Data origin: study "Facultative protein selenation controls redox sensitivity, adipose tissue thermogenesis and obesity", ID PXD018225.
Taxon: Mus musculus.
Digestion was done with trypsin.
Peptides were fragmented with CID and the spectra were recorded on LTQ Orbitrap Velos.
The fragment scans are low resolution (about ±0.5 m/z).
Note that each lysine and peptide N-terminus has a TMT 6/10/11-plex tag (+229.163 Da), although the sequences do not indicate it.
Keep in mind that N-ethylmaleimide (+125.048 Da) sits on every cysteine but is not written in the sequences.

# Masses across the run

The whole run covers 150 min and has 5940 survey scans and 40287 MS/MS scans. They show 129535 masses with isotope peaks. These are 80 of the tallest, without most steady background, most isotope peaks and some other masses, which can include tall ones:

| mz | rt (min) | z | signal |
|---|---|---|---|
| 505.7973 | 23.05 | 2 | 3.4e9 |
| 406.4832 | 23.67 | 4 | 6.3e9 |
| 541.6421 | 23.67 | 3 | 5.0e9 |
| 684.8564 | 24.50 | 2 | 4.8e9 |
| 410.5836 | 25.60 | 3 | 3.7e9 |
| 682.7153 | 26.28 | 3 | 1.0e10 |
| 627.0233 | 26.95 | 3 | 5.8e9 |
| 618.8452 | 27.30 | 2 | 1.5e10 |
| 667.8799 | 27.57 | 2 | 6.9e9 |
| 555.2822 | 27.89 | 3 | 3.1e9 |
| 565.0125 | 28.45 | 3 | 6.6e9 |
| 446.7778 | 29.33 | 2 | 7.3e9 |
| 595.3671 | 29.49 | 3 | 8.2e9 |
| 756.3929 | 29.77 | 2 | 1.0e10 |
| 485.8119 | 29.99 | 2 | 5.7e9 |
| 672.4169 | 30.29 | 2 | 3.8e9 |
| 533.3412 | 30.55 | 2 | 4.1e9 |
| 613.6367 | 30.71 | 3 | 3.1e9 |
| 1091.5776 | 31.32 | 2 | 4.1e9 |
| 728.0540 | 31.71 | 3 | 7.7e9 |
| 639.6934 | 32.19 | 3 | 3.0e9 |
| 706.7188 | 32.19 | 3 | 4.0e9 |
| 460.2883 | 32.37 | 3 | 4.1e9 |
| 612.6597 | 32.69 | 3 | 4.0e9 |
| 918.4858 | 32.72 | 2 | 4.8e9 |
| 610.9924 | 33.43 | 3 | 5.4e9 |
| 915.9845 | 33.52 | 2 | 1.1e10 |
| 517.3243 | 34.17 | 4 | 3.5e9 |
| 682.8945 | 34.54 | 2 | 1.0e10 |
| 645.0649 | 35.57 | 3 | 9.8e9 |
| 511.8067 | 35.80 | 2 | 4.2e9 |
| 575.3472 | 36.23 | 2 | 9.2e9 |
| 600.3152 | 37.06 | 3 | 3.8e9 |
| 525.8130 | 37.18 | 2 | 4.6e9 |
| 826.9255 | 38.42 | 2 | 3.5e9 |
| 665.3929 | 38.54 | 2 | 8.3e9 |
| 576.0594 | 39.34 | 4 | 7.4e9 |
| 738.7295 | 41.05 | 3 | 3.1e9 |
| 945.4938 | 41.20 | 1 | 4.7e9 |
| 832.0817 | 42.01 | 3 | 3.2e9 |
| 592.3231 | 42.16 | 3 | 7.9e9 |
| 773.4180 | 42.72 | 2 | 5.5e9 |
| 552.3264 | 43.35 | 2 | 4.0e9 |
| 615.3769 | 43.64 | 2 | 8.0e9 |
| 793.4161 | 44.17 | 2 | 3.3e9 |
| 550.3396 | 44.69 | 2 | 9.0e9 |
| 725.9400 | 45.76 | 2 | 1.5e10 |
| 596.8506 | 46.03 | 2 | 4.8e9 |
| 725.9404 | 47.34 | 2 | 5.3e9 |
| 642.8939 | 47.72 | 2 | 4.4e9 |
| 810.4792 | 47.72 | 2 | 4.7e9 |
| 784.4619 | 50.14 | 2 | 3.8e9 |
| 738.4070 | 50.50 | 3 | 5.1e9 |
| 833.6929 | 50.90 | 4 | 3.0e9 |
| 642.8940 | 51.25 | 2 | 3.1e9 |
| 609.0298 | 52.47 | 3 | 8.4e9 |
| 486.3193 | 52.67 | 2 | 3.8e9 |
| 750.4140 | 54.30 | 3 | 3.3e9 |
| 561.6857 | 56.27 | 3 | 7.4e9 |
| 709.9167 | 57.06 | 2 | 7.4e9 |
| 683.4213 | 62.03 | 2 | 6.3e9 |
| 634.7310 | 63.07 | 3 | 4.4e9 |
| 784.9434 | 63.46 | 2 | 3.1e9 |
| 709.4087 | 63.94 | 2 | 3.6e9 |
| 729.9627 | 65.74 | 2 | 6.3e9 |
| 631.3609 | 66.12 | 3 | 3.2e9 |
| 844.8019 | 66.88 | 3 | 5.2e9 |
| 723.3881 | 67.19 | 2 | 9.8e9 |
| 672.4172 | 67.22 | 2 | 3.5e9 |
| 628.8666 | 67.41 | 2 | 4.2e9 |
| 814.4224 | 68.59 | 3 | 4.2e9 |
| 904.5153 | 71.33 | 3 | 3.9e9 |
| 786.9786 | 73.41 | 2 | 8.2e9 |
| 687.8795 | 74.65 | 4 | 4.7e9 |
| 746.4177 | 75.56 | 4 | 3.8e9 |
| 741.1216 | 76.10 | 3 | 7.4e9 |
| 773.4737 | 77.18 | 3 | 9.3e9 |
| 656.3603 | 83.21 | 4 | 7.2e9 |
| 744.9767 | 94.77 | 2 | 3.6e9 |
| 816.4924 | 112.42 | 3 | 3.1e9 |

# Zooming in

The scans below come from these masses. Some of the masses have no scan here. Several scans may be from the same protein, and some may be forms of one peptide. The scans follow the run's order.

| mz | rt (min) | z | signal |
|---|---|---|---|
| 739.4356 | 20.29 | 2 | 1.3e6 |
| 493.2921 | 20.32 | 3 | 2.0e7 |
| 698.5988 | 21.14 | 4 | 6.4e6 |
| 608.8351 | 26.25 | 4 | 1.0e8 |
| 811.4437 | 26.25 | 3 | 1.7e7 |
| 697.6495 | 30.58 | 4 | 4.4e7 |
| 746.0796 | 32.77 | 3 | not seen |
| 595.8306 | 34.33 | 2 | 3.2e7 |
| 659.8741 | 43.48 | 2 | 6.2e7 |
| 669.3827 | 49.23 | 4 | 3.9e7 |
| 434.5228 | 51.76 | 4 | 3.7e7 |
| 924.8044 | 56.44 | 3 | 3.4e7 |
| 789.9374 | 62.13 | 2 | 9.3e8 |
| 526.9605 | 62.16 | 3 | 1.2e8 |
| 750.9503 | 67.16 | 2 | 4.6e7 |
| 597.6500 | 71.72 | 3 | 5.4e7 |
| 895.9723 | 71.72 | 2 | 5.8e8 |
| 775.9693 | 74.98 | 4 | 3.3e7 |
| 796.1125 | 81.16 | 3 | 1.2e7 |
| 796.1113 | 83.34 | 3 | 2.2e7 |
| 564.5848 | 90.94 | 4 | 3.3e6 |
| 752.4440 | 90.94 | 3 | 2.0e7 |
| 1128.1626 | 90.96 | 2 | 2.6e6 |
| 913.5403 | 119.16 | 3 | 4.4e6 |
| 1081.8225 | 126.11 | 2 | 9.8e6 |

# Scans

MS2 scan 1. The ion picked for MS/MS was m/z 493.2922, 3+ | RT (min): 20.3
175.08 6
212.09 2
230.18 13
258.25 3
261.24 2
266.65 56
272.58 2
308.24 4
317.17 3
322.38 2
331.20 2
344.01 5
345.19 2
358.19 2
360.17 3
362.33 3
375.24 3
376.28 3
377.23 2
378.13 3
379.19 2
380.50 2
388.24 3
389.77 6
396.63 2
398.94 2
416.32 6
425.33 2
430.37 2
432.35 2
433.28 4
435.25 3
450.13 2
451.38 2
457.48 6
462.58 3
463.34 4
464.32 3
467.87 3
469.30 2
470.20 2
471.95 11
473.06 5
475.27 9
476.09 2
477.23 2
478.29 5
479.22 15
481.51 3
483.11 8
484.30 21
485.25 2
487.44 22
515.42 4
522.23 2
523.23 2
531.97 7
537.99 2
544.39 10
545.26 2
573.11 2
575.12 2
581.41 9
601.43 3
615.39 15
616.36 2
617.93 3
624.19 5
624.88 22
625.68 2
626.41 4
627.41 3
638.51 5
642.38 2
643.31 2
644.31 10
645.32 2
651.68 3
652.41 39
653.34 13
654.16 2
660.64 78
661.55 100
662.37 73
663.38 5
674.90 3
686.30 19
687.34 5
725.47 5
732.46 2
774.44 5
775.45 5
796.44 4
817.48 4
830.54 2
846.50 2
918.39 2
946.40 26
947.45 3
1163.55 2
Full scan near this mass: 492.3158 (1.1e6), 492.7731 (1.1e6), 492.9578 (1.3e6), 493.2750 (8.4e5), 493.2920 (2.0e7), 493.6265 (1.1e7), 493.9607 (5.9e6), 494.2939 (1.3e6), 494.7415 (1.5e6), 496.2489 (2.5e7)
Top candidate: SVQAAMEKR (0.99)
Protein: Delta(3,5)-Delta(2,4)-dienoyl-CoA isomerase, mitochondrial (Ech1, O35459)
Fragment matches:
175.08 → y1
266.65 → y2++
317.17 → b1
416.32 → b2
432.35 → y5++
467.87 → y6++
487.44 → parent-H2O+++
531.97 → y7++
544.39 → b3
545.26 → b3 M+1
581.41 → y8++
615.39 → b4
616.36 → b4 M+1
644.31 → y3-NH3
645.32 → y3-NH3 M+1
652.41 → b8++
661.55 → y3
686.30 → b5
687.34 → b5 M+1
817.48 → b6
946.40 → b7
947.45 → b7 M+1

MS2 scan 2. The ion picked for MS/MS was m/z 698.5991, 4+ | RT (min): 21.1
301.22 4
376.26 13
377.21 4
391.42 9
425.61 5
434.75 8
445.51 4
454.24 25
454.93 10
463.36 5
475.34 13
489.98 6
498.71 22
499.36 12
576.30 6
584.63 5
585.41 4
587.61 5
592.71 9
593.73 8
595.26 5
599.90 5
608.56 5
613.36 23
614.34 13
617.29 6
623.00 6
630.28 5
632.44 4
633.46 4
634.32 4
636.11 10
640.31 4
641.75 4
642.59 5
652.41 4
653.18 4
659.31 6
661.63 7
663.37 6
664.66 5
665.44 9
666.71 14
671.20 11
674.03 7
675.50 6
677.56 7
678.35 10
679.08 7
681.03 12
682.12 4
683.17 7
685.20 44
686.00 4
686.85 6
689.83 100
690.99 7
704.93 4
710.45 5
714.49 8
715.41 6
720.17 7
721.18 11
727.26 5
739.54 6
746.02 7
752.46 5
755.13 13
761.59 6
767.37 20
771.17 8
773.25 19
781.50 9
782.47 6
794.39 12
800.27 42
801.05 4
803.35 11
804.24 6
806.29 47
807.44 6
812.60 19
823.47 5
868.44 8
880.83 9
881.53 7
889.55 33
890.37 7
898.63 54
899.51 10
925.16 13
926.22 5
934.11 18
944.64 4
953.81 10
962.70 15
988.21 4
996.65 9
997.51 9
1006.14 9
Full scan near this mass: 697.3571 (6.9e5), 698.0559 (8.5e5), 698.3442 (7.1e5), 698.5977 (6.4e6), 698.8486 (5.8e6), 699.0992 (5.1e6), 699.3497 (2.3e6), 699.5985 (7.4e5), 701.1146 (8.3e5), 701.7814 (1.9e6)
Top candidate: APNTPASGAN[Ammonia-loss]GDGSMSQTQSGSTVK (0.45); APNTPASGANGDGSMSQ[Ammonia-loss]TQSGSTVK (0.15); APNTPASGANGDGSMSQTQ[Ammonia-loss]SGSTVK (0.15)
Protein: Protease 1 (P15636, Achromobacter lyticus), a common contaminant, if the peptide is right
Fragment matches (first sequence):
301.22 → b1
376.26 → y1
377.21 → y1 M+1
475.34 → y2
576.30 → y3
613.36 → b4
663.37 → y4
710.45 → b5
781.50 → b6
868.44 → b7
889.55 → y16-H2O++
898.63 → y16++
934.11 → y17++
962.70 → y18++
996.65 → b9
1006.14 → y19++

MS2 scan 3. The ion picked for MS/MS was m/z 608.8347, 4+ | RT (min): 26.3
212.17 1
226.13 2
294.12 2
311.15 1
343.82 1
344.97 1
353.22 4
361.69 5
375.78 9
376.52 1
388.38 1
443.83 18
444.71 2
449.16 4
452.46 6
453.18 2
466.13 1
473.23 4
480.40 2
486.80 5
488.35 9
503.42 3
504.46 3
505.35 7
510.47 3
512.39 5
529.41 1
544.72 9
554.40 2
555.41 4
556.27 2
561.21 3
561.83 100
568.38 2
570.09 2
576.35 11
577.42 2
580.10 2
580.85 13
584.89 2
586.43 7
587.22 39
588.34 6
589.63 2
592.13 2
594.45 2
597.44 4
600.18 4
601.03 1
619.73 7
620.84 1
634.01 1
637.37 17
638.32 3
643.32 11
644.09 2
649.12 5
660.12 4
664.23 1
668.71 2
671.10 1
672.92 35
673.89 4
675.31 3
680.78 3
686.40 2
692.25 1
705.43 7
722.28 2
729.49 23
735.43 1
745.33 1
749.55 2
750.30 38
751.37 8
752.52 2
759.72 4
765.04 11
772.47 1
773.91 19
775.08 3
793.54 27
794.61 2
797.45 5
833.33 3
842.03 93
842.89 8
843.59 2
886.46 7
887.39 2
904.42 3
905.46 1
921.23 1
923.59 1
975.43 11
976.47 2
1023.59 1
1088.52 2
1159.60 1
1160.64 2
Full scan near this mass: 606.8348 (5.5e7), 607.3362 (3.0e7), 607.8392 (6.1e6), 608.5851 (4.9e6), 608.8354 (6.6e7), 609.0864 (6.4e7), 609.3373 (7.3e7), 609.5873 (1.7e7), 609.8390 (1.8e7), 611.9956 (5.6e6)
Top candidate: DQNYPGAIAIHHPNVAEK (0.99)
Protein: Protease 1 (P15636, Achromobacter lyticus), a common contaminant
Fragment matches:
375.78 → b4++
443.83 → y6++
473.23 → b2
488.35 → b7++ or y2-NH3
505.35 → y2
544.72 → b8++
561.83 → y14+++
576.35 → y3
577.42 → y3 M+1
587.22 → b3
588.34 → b3 M+1
643.32 → b16+++
672.92 → y10++
675.31 → y4
705.43 → b11++
729.49 → y11++
750.30 → b4
751.37 → b4 M+1
765.04 → y12++ or b12-H2O++
773.91 → b12++
793.54 → y13++
842.03 → y14++
886.46 → y6
887.39 → y6 M+1
904.42 → b6
905.46 → b6 M+1
975.43 → b7
976.47 → b7 M+1
1088.52 → b8

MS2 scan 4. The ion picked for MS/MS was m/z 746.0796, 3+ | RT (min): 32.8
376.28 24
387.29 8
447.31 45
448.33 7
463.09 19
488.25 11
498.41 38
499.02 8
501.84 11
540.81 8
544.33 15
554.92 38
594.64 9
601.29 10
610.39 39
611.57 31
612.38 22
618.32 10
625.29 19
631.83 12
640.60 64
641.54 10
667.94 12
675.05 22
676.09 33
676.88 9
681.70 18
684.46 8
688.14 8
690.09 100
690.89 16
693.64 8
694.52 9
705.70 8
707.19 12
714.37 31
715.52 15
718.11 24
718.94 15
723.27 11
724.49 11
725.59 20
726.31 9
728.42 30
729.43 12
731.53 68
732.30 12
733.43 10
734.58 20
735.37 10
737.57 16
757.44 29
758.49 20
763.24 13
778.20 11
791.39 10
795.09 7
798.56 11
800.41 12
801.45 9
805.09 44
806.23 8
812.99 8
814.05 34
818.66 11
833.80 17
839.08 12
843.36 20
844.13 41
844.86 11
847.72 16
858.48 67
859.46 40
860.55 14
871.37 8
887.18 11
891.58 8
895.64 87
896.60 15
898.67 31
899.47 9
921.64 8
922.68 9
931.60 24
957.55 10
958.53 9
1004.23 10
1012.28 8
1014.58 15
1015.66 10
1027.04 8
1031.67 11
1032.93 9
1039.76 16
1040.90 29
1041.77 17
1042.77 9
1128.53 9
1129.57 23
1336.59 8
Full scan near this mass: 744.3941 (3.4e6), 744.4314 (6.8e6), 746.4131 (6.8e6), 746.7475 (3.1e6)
Top candidate: AQTAHEGALNGVTFYAK (0.99)
Protein: Lanosterol synthase (Lss, Q8BLN5)
Fragment matches:
376.28 → y1
447.31 → y2
448.33 → y2 M+1
498.41 → b8++
554.92 → b9++
601.29 → b4
610.39 → y3
640.60 → b11++
690.09 → b12++
731.53 → b13-H2O++
757.44 → y4
805.09 → b14-H2O++
814.05 → b14++
818.66 → y13++
858.48 → y5
859.46 → y5 M+1
895.64 → b15++
957.55 → y6
1014.58 → y7
1015.66 → y7 M+1

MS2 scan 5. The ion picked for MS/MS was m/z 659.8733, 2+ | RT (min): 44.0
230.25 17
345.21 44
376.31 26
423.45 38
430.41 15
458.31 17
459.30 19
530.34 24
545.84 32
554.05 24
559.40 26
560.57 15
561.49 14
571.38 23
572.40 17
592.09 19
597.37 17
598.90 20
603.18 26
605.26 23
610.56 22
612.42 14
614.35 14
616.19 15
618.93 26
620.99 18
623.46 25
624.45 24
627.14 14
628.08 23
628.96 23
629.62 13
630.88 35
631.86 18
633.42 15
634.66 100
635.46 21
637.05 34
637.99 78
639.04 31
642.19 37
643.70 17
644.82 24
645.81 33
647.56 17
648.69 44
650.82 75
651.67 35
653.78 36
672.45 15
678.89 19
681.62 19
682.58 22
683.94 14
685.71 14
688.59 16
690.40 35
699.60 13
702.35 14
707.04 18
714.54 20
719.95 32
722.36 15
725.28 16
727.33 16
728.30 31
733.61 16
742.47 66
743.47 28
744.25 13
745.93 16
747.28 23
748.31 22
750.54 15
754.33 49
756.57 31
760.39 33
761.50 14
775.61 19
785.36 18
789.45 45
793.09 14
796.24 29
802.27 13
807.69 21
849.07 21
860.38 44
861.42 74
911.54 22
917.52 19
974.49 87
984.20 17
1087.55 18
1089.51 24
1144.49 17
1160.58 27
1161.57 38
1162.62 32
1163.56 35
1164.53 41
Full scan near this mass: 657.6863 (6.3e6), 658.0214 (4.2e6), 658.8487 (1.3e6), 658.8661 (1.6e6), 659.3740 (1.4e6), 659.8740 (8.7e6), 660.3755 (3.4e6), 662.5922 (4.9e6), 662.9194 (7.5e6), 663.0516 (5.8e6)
Top candidate: DITMVAGGLGR (0.99)
Protein: V-type proton ATPase subunit S1 (Atp6ap1, Q9R1Q9)
Fragment matches:
230.25 → y5++
345.21 → y3 or b1
458.31 → b2
459.30 → y5
530.34 → y6
559.40 → b3
650.82 → parent-H2O++
690.40 → b4
760.39 → y8
761.50 → y8 M+1
789.45 → b5
860.38 → b6
861.42 → y9
917.52 → b7
974.49 → y10
1087.55 → b9

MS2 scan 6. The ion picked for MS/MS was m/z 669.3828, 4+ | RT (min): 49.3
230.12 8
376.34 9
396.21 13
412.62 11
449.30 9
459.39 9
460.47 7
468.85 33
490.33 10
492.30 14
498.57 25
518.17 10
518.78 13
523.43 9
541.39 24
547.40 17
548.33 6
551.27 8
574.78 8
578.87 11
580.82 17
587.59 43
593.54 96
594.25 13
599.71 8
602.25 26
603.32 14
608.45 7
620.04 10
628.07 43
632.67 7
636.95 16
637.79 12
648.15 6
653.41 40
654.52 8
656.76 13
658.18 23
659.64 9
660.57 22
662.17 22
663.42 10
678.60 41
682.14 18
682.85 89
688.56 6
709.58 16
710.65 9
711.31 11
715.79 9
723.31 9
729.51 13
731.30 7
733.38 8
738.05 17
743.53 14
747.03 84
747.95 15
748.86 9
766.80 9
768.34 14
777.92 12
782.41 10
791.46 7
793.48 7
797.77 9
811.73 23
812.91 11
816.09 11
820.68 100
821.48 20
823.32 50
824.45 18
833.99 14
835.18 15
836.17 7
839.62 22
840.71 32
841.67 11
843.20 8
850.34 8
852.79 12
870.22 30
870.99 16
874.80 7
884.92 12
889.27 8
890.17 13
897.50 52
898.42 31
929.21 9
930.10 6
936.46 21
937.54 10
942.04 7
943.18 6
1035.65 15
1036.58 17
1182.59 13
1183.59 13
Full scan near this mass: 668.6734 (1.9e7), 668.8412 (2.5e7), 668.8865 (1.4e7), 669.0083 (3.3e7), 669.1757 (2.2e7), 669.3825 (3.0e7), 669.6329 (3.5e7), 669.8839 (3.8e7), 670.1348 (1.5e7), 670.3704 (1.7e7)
Top candidate: TGYSANIVFHTKPFYGGK (0.99)
Protein: Oxysterol-binding protein-related protein 9 (Osbpl9, A2A8Z1)
Fragment matches:
376.34 → y1
468.85 → b7++
490.33 → y3
551.27 → b3
593.54 → b12+++
628.07 → y7++
653.41 → y4
654.52 → y4 M+1
660.57 → b10++
678.60 → y8++
747.03 → y9++
782.41 → y5-H2O or y17+++
820.68 → y10++
823.32 → b6
824.45 → b6 M+1
870.22 → y11++
897.50 → y6
898.42 → y6 M+1
936.46 → b7
937.54 → b7 M+1
1035.65 → b8
1182.59 → b9

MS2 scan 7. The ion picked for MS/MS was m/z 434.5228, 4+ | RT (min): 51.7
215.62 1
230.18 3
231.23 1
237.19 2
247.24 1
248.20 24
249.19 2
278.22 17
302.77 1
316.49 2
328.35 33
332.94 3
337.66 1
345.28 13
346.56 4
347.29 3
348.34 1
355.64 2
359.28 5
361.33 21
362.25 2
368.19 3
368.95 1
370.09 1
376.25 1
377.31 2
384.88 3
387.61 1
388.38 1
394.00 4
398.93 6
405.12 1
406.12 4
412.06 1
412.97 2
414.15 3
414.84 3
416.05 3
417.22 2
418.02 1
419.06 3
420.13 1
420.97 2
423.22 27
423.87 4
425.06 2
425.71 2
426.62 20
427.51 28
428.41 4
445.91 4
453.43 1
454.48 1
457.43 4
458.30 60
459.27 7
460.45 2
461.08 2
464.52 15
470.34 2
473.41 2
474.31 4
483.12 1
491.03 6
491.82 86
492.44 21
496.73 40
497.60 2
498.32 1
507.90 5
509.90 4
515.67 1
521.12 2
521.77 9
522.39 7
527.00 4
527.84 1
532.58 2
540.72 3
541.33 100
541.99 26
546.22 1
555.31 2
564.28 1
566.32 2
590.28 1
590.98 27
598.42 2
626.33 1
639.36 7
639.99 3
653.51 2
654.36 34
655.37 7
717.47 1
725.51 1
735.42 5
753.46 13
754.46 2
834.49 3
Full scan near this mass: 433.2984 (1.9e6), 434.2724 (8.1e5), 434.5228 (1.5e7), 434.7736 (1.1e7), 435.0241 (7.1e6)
Top candidate: no peptide assigned

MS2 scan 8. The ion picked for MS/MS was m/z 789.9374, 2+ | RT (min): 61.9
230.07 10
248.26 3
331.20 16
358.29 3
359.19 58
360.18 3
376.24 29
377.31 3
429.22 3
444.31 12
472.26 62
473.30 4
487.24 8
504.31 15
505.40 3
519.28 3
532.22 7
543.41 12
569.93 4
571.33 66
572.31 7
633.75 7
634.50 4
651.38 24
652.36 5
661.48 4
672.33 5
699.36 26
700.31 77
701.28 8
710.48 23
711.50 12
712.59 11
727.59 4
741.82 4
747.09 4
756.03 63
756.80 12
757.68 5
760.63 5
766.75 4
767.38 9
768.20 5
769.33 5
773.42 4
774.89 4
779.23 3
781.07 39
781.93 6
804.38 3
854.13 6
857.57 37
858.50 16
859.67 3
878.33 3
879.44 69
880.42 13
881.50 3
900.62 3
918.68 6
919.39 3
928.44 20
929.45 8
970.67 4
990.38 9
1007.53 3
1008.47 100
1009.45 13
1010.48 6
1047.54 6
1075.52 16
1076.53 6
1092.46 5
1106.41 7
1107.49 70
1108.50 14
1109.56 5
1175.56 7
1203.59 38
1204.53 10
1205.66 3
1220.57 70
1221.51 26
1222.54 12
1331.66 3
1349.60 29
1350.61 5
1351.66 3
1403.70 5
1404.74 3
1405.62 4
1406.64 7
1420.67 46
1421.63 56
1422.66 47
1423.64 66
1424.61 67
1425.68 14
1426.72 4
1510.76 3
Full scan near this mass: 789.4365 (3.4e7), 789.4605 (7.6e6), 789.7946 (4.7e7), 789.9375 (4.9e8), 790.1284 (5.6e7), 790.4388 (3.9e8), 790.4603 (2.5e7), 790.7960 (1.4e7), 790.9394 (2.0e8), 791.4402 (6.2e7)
Top candidate: ELVECFQK (0.99)
Protein: Delta(3,5)-Delta(2,4)-dienoyl-CoA isomerase, mitochondrial (Ech1, O35459)
Fragment matches:
331.20 → a1
358.29 → y1-H2O
359.19 → b1
360.18 → b1 M+1
376.24 → y1
377.31 → y1 M+1
444.31 → a2
472.26 → b2
473.30 → b2 M+1
487.24 → y2-NH3
504.31 → y2
505.40 → y2 M+1
543.41 → a3
571.33 → b3
572.31 → b3 M+1
651.38 → y3
652.36 → y3 M+1
700.31 → b4
701.28 → b4 M+1
781.07 → parent-H2O++
879.44 → y4
880.42 → y4 M+1
928.44 → b5
929.45 → b5 M+1
990.38 → y5-H2O
1008.47 → y5
1009.45 → y5 M+1
1047.54 → a6
1075.52 → b6
1076.53 → b6 M+1
1107.49 → y6
1108.50 → y6 M+1
1175.56 → a7
1203.59 → b7
1204.53 → b7 M+1
1220.57 → y7
1221.51 → y7 M+1

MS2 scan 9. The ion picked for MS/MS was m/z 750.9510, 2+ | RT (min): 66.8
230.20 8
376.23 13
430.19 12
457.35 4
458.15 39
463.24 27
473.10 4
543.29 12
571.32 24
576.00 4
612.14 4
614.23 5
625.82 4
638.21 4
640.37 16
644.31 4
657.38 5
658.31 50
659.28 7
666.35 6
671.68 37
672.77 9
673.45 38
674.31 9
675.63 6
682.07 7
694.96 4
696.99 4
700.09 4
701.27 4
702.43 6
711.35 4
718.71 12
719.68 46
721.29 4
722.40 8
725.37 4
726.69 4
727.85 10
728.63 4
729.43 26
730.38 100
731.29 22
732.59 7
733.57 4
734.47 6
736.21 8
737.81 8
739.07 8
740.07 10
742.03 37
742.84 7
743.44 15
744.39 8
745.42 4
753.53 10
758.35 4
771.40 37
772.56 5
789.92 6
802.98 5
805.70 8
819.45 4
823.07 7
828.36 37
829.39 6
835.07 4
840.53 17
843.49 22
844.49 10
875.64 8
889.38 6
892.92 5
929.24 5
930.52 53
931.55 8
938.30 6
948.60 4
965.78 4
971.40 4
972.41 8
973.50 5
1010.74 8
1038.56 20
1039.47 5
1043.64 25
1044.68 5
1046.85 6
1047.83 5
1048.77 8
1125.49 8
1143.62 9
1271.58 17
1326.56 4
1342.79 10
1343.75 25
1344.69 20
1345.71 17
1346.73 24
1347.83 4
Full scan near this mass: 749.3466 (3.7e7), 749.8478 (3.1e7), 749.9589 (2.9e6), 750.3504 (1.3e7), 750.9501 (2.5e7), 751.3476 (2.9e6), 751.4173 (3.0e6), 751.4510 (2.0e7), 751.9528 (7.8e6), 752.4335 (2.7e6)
Top candidate: CISIGPISK (0.99)
Protein: Lanosterol synthase (Lss, Q8BLN5)
Fragment matches:
376.23 → y1
430.19 → a1
458.15 → b1
463.24 → y2
543.29 → a2
571.32 → b2
640.37 → b3-H2O
658.31 → b3
659.28 → b3 M+1
673.45 → y4
674.31 → y4 M+1
730.38 → y5
731.29 → y5 M+1
742.03 → parent-H2O++
743.44 → a4
771.40 → b4
772.56 → b4 M+1
828.36 → b5
829.39 → b5 M+1
843.49 → y6
844.49 → y6 M+1
930.52 → y7
931.55 → y7 M+1
1038.56 → b7
1039.47 → b7 M+1
1043.64 → y8
1044.68 → y8 M+1
1125.49 → b8

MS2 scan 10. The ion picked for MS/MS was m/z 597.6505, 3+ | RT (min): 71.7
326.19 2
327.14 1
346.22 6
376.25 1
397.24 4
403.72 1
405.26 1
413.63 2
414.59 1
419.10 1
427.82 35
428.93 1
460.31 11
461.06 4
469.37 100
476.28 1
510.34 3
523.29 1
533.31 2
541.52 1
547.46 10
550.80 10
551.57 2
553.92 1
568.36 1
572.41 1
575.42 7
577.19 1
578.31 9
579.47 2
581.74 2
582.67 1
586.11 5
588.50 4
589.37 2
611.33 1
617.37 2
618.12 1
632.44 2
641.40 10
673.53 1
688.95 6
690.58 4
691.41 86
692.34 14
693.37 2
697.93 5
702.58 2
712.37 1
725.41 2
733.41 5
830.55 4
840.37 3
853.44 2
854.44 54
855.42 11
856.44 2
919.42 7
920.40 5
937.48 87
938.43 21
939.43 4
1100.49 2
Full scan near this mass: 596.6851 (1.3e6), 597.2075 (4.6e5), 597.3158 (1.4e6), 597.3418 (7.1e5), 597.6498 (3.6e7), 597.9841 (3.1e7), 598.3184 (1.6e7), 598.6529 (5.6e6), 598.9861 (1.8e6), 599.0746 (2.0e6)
Top candidate: FSNLYPDNTLAGHI (0.99)
Protein: Lanosterol synthase (Lss, Q8BLN5)
Fragment matches:
397.24 → y4
427.82 → b5++
460.31 → y9-H2O++
469.37 → y9++
510.34 → y5
550.80 → y10++
578.31 → b3
579.47 → b3 M+1
581.74 → b8-H2O++
641.40 → b9++
688.95 → b10-H2O++
691.41 → b4
692.34 → b4 M+1
697.93 → b10++
725.41 → y7
733.41 → b11++
830.55 → b13++
840.37 → y8
854.44 → b5
855.42 → b5 M+1
919.42 → y9-H2O
920.40 → y9-H2O M+1
937.48 → y9
938.43 → y9 M+1

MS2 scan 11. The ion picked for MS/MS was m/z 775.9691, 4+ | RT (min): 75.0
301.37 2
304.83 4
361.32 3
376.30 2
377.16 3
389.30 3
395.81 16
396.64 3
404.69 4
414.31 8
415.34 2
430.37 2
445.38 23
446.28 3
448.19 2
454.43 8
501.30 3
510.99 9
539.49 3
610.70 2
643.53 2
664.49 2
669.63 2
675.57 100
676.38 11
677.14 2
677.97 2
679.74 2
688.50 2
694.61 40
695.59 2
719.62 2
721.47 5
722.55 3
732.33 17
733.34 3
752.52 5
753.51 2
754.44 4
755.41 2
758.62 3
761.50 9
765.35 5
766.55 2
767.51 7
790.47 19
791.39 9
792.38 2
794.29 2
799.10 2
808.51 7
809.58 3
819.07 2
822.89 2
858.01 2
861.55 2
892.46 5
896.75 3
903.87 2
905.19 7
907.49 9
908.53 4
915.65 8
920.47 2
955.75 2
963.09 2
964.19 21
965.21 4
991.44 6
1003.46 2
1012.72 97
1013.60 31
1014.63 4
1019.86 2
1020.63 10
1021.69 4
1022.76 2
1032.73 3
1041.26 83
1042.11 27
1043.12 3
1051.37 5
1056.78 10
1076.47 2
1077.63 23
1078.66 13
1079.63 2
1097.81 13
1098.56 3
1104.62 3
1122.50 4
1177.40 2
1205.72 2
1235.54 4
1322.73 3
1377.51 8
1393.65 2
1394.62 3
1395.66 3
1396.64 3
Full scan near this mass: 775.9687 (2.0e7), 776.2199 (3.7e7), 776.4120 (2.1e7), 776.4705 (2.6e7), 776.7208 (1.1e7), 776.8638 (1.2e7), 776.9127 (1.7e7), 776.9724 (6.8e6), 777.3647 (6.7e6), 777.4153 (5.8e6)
Top candidate: ALPPLSVLGPPPPKPNRPPNVDLTR (0.90)
Protein: FYN-binding protein 1 (Fyb1, O35601)
Fragment matches:
389.30 → y3
414.31 → b2
415.34 → b2 M+1
510.99 → b8++
675.57 → y16+++
694.61 → y17+++
721.47 → b5
732.33 → y18+++
790.47 → b6-H2O
791.39 → b6-H2O M+1
808.51 → b6
809.58 → b6 M+1
907.49 → b7
908.53 → b7 M+1
915.65 → y14++
964.19 → y15++
1012.72 → y16++
1020.63 → b8
1021.69 → b8 M+1
1041.26 → y17++
1077.63 → b9
1078.66 → b9 M+1
1097.81 → y18++

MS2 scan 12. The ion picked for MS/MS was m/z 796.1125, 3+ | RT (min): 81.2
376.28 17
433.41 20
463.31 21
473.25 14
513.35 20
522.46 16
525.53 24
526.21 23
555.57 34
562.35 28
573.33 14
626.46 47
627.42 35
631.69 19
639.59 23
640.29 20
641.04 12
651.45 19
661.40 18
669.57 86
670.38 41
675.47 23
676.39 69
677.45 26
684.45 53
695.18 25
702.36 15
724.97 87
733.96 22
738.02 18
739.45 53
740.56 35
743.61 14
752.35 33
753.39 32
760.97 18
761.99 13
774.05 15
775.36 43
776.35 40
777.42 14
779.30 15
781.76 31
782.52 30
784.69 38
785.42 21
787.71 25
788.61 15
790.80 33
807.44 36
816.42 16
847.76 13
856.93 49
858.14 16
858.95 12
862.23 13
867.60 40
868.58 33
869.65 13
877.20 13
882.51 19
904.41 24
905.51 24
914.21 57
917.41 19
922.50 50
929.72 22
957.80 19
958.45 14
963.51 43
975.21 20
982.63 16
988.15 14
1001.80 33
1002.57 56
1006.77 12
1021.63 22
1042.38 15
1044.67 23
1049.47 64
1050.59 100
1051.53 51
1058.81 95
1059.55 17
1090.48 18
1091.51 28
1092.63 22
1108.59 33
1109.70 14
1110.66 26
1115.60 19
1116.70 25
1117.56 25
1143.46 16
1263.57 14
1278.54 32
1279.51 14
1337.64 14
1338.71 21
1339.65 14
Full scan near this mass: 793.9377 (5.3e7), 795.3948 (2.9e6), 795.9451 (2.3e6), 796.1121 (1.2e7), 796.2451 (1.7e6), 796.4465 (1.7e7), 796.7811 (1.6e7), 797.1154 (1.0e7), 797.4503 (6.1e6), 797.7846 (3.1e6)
Top candidate: AVLLLQNQCPSITEHIPR (0.99)
Protein: Lanosterol synthase (Lss, Q8BLN5)
Fragment matches:
433.41 → y7++
513.35 → b3
522.46 → y4
525.53 → y9++
626.46 → b4
639.59 → y10++
651.45 → y5
669.57 → b9++
739.45 → b5
752.35 → y6
867.60 → b6
1001.80 → b15++
1049.47 → y9
1337.64 → b9

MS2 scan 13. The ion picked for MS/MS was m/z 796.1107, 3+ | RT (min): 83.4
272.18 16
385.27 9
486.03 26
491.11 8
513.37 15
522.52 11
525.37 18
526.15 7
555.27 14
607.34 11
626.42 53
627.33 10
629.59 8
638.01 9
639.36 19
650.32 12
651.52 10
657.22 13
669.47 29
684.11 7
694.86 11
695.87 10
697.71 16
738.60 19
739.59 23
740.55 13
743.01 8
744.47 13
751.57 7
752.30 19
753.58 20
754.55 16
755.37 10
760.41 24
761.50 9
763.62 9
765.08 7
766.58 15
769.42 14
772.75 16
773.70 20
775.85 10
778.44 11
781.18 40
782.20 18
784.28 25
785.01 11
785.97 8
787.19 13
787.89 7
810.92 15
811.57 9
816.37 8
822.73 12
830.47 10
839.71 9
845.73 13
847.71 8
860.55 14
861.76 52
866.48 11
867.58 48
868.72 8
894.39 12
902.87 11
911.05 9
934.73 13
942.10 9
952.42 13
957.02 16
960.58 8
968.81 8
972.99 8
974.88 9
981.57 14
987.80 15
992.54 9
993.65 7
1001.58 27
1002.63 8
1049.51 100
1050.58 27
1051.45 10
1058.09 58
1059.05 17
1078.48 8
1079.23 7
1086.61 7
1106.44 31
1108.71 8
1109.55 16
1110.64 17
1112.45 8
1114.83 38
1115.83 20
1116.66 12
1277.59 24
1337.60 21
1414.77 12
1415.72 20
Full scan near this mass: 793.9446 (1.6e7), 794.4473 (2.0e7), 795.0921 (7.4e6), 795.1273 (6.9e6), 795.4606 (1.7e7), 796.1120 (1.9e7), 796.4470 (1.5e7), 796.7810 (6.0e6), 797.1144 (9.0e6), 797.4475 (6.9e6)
Same precursor as scan 12, but 2 min later. Recurring here: scan 12's b5, b6, b9++, b15++, y6, y9, y9++ and y10++.
Top candidate: AVLLLQNQCPSITEHIPR (0.99)
Protein: Lanosterol synthase (Lss, Q8BLN5)
Fragment matches:
272.18 → y2
385.27 → y3
513.37 → b3
525.37 → y9++
626.42 → b4
627.33 → b4 M+1
639.36 → y10++
669.47 → b9++
739.59 → b5
740.55 → b5 M+1
751.57 → y12-H2O++
752.30 → y6
760.41 → y12++
867.58 → b6
952.42 → y8
981.57 → b7
992.54 → b15-H2O++
1001.58 → b15++
1049.51 → y9
1050.58 → y9 M+1
1058.09 → b16++
1106.44 → b17++
1277.59 → y10

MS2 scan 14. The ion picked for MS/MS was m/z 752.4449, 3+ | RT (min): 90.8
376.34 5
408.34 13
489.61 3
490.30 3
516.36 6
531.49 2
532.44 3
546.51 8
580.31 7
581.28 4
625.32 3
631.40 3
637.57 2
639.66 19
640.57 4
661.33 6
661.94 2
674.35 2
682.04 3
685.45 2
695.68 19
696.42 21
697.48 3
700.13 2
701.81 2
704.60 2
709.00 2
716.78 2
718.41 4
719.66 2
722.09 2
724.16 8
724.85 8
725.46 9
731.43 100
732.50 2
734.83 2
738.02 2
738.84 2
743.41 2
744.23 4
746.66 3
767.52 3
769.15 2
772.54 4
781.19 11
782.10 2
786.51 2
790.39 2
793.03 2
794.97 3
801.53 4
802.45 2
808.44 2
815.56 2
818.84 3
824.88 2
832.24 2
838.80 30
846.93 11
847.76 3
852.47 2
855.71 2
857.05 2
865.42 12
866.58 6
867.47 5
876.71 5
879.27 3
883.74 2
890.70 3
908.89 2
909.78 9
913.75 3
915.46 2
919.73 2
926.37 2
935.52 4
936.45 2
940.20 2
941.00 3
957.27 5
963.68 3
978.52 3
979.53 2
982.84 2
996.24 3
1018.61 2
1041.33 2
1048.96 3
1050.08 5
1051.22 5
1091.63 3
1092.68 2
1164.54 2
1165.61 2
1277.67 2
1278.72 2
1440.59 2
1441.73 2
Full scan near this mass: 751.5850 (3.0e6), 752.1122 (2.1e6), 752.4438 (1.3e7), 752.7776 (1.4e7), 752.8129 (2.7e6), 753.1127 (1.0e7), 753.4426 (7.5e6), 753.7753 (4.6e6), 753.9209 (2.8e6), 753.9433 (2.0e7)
Top candidate: IKDYLWLGLDGM[Oxidation]K (0.99)
Protein: Lanosterol synthase (Lss, Q8BLN5)
Fragment matches:
376.34 → y1
408.34 → b3++
546.51 → b5++
580.31 → y3
639.66 → y9++ or b6++
696.42 → b7++
724.85 → b8++
781.19 → b9++
808.44 → y5
838.80 → b10++
865.42 → y6
866.58 → y6 M+1
957.27 → y12++
1091.63 → b5
1092.68 → b5 M+1

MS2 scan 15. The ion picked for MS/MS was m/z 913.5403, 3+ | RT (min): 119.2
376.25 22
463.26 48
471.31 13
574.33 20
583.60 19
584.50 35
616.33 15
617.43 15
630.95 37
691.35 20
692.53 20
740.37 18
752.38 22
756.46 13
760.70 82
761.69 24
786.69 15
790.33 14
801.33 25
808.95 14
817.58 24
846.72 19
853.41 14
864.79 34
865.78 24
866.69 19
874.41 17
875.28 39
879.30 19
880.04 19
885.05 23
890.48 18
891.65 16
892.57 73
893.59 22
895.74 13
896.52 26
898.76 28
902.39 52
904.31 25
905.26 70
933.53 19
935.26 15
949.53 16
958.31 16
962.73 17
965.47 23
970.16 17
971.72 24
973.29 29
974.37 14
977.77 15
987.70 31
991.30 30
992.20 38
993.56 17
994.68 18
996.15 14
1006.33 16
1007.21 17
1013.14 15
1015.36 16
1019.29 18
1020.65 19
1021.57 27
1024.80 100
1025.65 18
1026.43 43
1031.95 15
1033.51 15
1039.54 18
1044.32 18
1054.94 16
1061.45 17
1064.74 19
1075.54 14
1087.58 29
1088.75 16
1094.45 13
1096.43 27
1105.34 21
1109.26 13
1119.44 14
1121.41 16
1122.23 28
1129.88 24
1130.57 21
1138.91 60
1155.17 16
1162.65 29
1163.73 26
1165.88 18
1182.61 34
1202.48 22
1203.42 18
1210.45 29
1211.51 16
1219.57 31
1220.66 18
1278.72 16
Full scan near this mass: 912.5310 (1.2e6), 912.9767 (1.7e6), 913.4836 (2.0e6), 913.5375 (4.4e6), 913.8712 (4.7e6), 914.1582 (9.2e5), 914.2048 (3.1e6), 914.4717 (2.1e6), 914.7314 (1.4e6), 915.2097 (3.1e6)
Top candidate: QLLPALQATLQLNNSNVDISK (0.99)
Protein: WW domain-containing adapter protein with coiled-coil (Wac, Q924H7)
Fragment matches:
376.25 → y1
463.26 → y2
471.31 → b2
584.50 → b3
630.95 → b10-H2O++
691.35 → y4
752.38 → b5
760.70 → b12++
790.33 → y5
817.58 → b13++
904.31 → y6
993.56 → b7
1024.80 → b17++
1064.74 → b8
1138.91 → b19++
1182.61 → b20++
1219.57 → y9
1220.66 → y9 M+1
1278.72 → b10

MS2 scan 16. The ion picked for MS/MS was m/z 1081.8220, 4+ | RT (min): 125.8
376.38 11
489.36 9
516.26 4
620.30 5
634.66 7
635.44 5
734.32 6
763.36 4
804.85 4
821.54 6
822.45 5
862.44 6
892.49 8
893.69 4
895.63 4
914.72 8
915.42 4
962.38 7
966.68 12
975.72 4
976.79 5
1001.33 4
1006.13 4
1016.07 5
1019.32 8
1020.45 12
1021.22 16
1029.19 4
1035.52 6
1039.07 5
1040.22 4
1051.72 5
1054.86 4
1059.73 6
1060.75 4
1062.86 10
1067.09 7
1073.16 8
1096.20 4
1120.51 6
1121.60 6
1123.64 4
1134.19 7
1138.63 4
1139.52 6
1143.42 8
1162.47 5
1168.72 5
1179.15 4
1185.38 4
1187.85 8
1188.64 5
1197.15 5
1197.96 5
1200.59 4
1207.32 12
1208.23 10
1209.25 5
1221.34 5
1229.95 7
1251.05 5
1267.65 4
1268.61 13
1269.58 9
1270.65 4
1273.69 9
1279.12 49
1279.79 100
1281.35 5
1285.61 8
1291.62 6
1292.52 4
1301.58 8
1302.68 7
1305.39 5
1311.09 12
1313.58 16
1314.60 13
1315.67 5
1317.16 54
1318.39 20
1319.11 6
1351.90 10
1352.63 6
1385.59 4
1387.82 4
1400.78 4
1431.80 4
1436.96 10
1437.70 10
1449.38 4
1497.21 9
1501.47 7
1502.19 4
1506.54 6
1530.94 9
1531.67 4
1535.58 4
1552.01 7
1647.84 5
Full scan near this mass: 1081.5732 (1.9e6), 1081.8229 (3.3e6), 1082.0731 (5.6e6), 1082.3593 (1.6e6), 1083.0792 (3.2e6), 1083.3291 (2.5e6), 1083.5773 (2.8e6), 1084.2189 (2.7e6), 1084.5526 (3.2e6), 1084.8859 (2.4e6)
Top candidate: QGQSLGDLDGIPVAVKDNFSTTGIETTCASNMLK selected as M+1 (0.85); QGQSLGDLDGIPVAVKDN[Deamidated]FSTTGIETTCASNMLK (0.15)
Protein: Glutamyl-tRNA(Gln) amidotransferase subunit A, mitochondrial (Qrsl1, Q9CZN8)
Fragment matches (first sequence):
376.38 → y1
489.36 → y2
620.30 → y3
734.32 → y4
821.54 → y5
892.49 → y6
1019.32 → b16++
1120.51 → y7
1200.59 → b10
1207.32 → b19++
1301.58 → b21++
1313.58 → b11
1314.60 → b11 M+1
1351.90 → b22++
1436.96 → b24++
1497.21 → y23-H2O++ or y23-NH3++
1501.47 → b25++
1552.01 → b26++

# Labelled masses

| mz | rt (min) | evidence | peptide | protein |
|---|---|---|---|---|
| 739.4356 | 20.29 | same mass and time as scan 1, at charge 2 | SVQAAMEKR | Ech1 |
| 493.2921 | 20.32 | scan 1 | SVQAAMEKR | Ech1 |
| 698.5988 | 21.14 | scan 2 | APNTPASGAN[Ammonia-loss]GDGSMSQTQSGSTVK (only a guess) | Protease 1 (P15636) of Achromobacter lyticus, a contaminant, if the peptide is right |
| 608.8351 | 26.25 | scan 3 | DQNYPGAIAIHHPNVAEK | Protease 1 (P15636) of Achromobacter lyticus, a contaminant |
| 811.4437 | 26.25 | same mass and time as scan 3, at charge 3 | DQNYPGAIAIHHPNVAEK | Protease 1 (P15636) of Achromobacter lyticus, a contaminant |
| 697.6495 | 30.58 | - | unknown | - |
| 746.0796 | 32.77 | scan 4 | AQTAHEGALNGVTFYAK | Lss |
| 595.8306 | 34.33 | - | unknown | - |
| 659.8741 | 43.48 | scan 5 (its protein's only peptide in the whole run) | DITMVAGGLGR | Atp6ap1 (rests on one peptide) |
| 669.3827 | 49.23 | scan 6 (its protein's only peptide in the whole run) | TGYSANIVFHTKPFYGGK | Osbpl9 (rests on one peptide) |
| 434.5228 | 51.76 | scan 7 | unknown | - |
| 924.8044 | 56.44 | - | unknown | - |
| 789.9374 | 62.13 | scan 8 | ELVECFQK | Ech1 |
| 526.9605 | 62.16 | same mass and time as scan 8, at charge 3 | ELVECFQK | Ech1 |
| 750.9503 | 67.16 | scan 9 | CISIGPISK | Lss |
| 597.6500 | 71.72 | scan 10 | FSNLYPDNTLAGHI | Lss |
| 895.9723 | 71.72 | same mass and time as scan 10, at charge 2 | FSNLYPDNTLAGHI | Lss |
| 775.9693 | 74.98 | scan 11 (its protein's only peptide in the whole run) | ALPPLSVLGPPPPKPNRPPNVDLTR | Fyb1 (rests on one peptide) |
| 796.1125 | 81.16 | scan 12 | AVLLLQNQCPSITEHIPR | Lss |
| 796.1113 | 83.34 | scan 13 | AVLLLQNQCPSITEHIPR | Lss |
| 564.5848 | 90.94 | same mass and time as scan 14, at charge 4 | IKDYLWLGLDGM[Oxidation]K | Lss |
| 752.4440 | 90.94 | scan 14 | IKDYLWLGLDGM[Oxidation]K | Lss |
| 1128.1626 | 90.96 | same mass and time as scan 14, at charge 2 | IKDYLWLGLDGM[Oxidation]K | Lss |
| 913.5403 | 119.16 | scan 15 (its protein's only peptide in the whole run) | QLLPALQATLQLNNSNVDISK | Wac (rests on one peptide) |
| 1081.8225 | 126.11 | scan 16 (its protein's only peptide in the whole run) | QGQSLGDLDGIPVAVKDNFSTTGIETTCASNMLK selected as M+1 | Qrsl1 (rests on one peptide) |

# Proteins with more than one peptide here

- Scans 1 and 8: 2 peptides of Delta(3,5)-Delta(2,4)-dienoyl-CoA isomerase, mitochondrial (Ech1, O35459). These scans cover residues 87-94 and 309-317 of its 327 residues.
- Scans 4, 9, 10, 12, 13 and 14: 5 peptides of Lanosterol synthase (Lss, Q8BLN5). These scans cover residues 71-87, 333-341, 366-378, 464-481 and 720-733 of its 733 residues.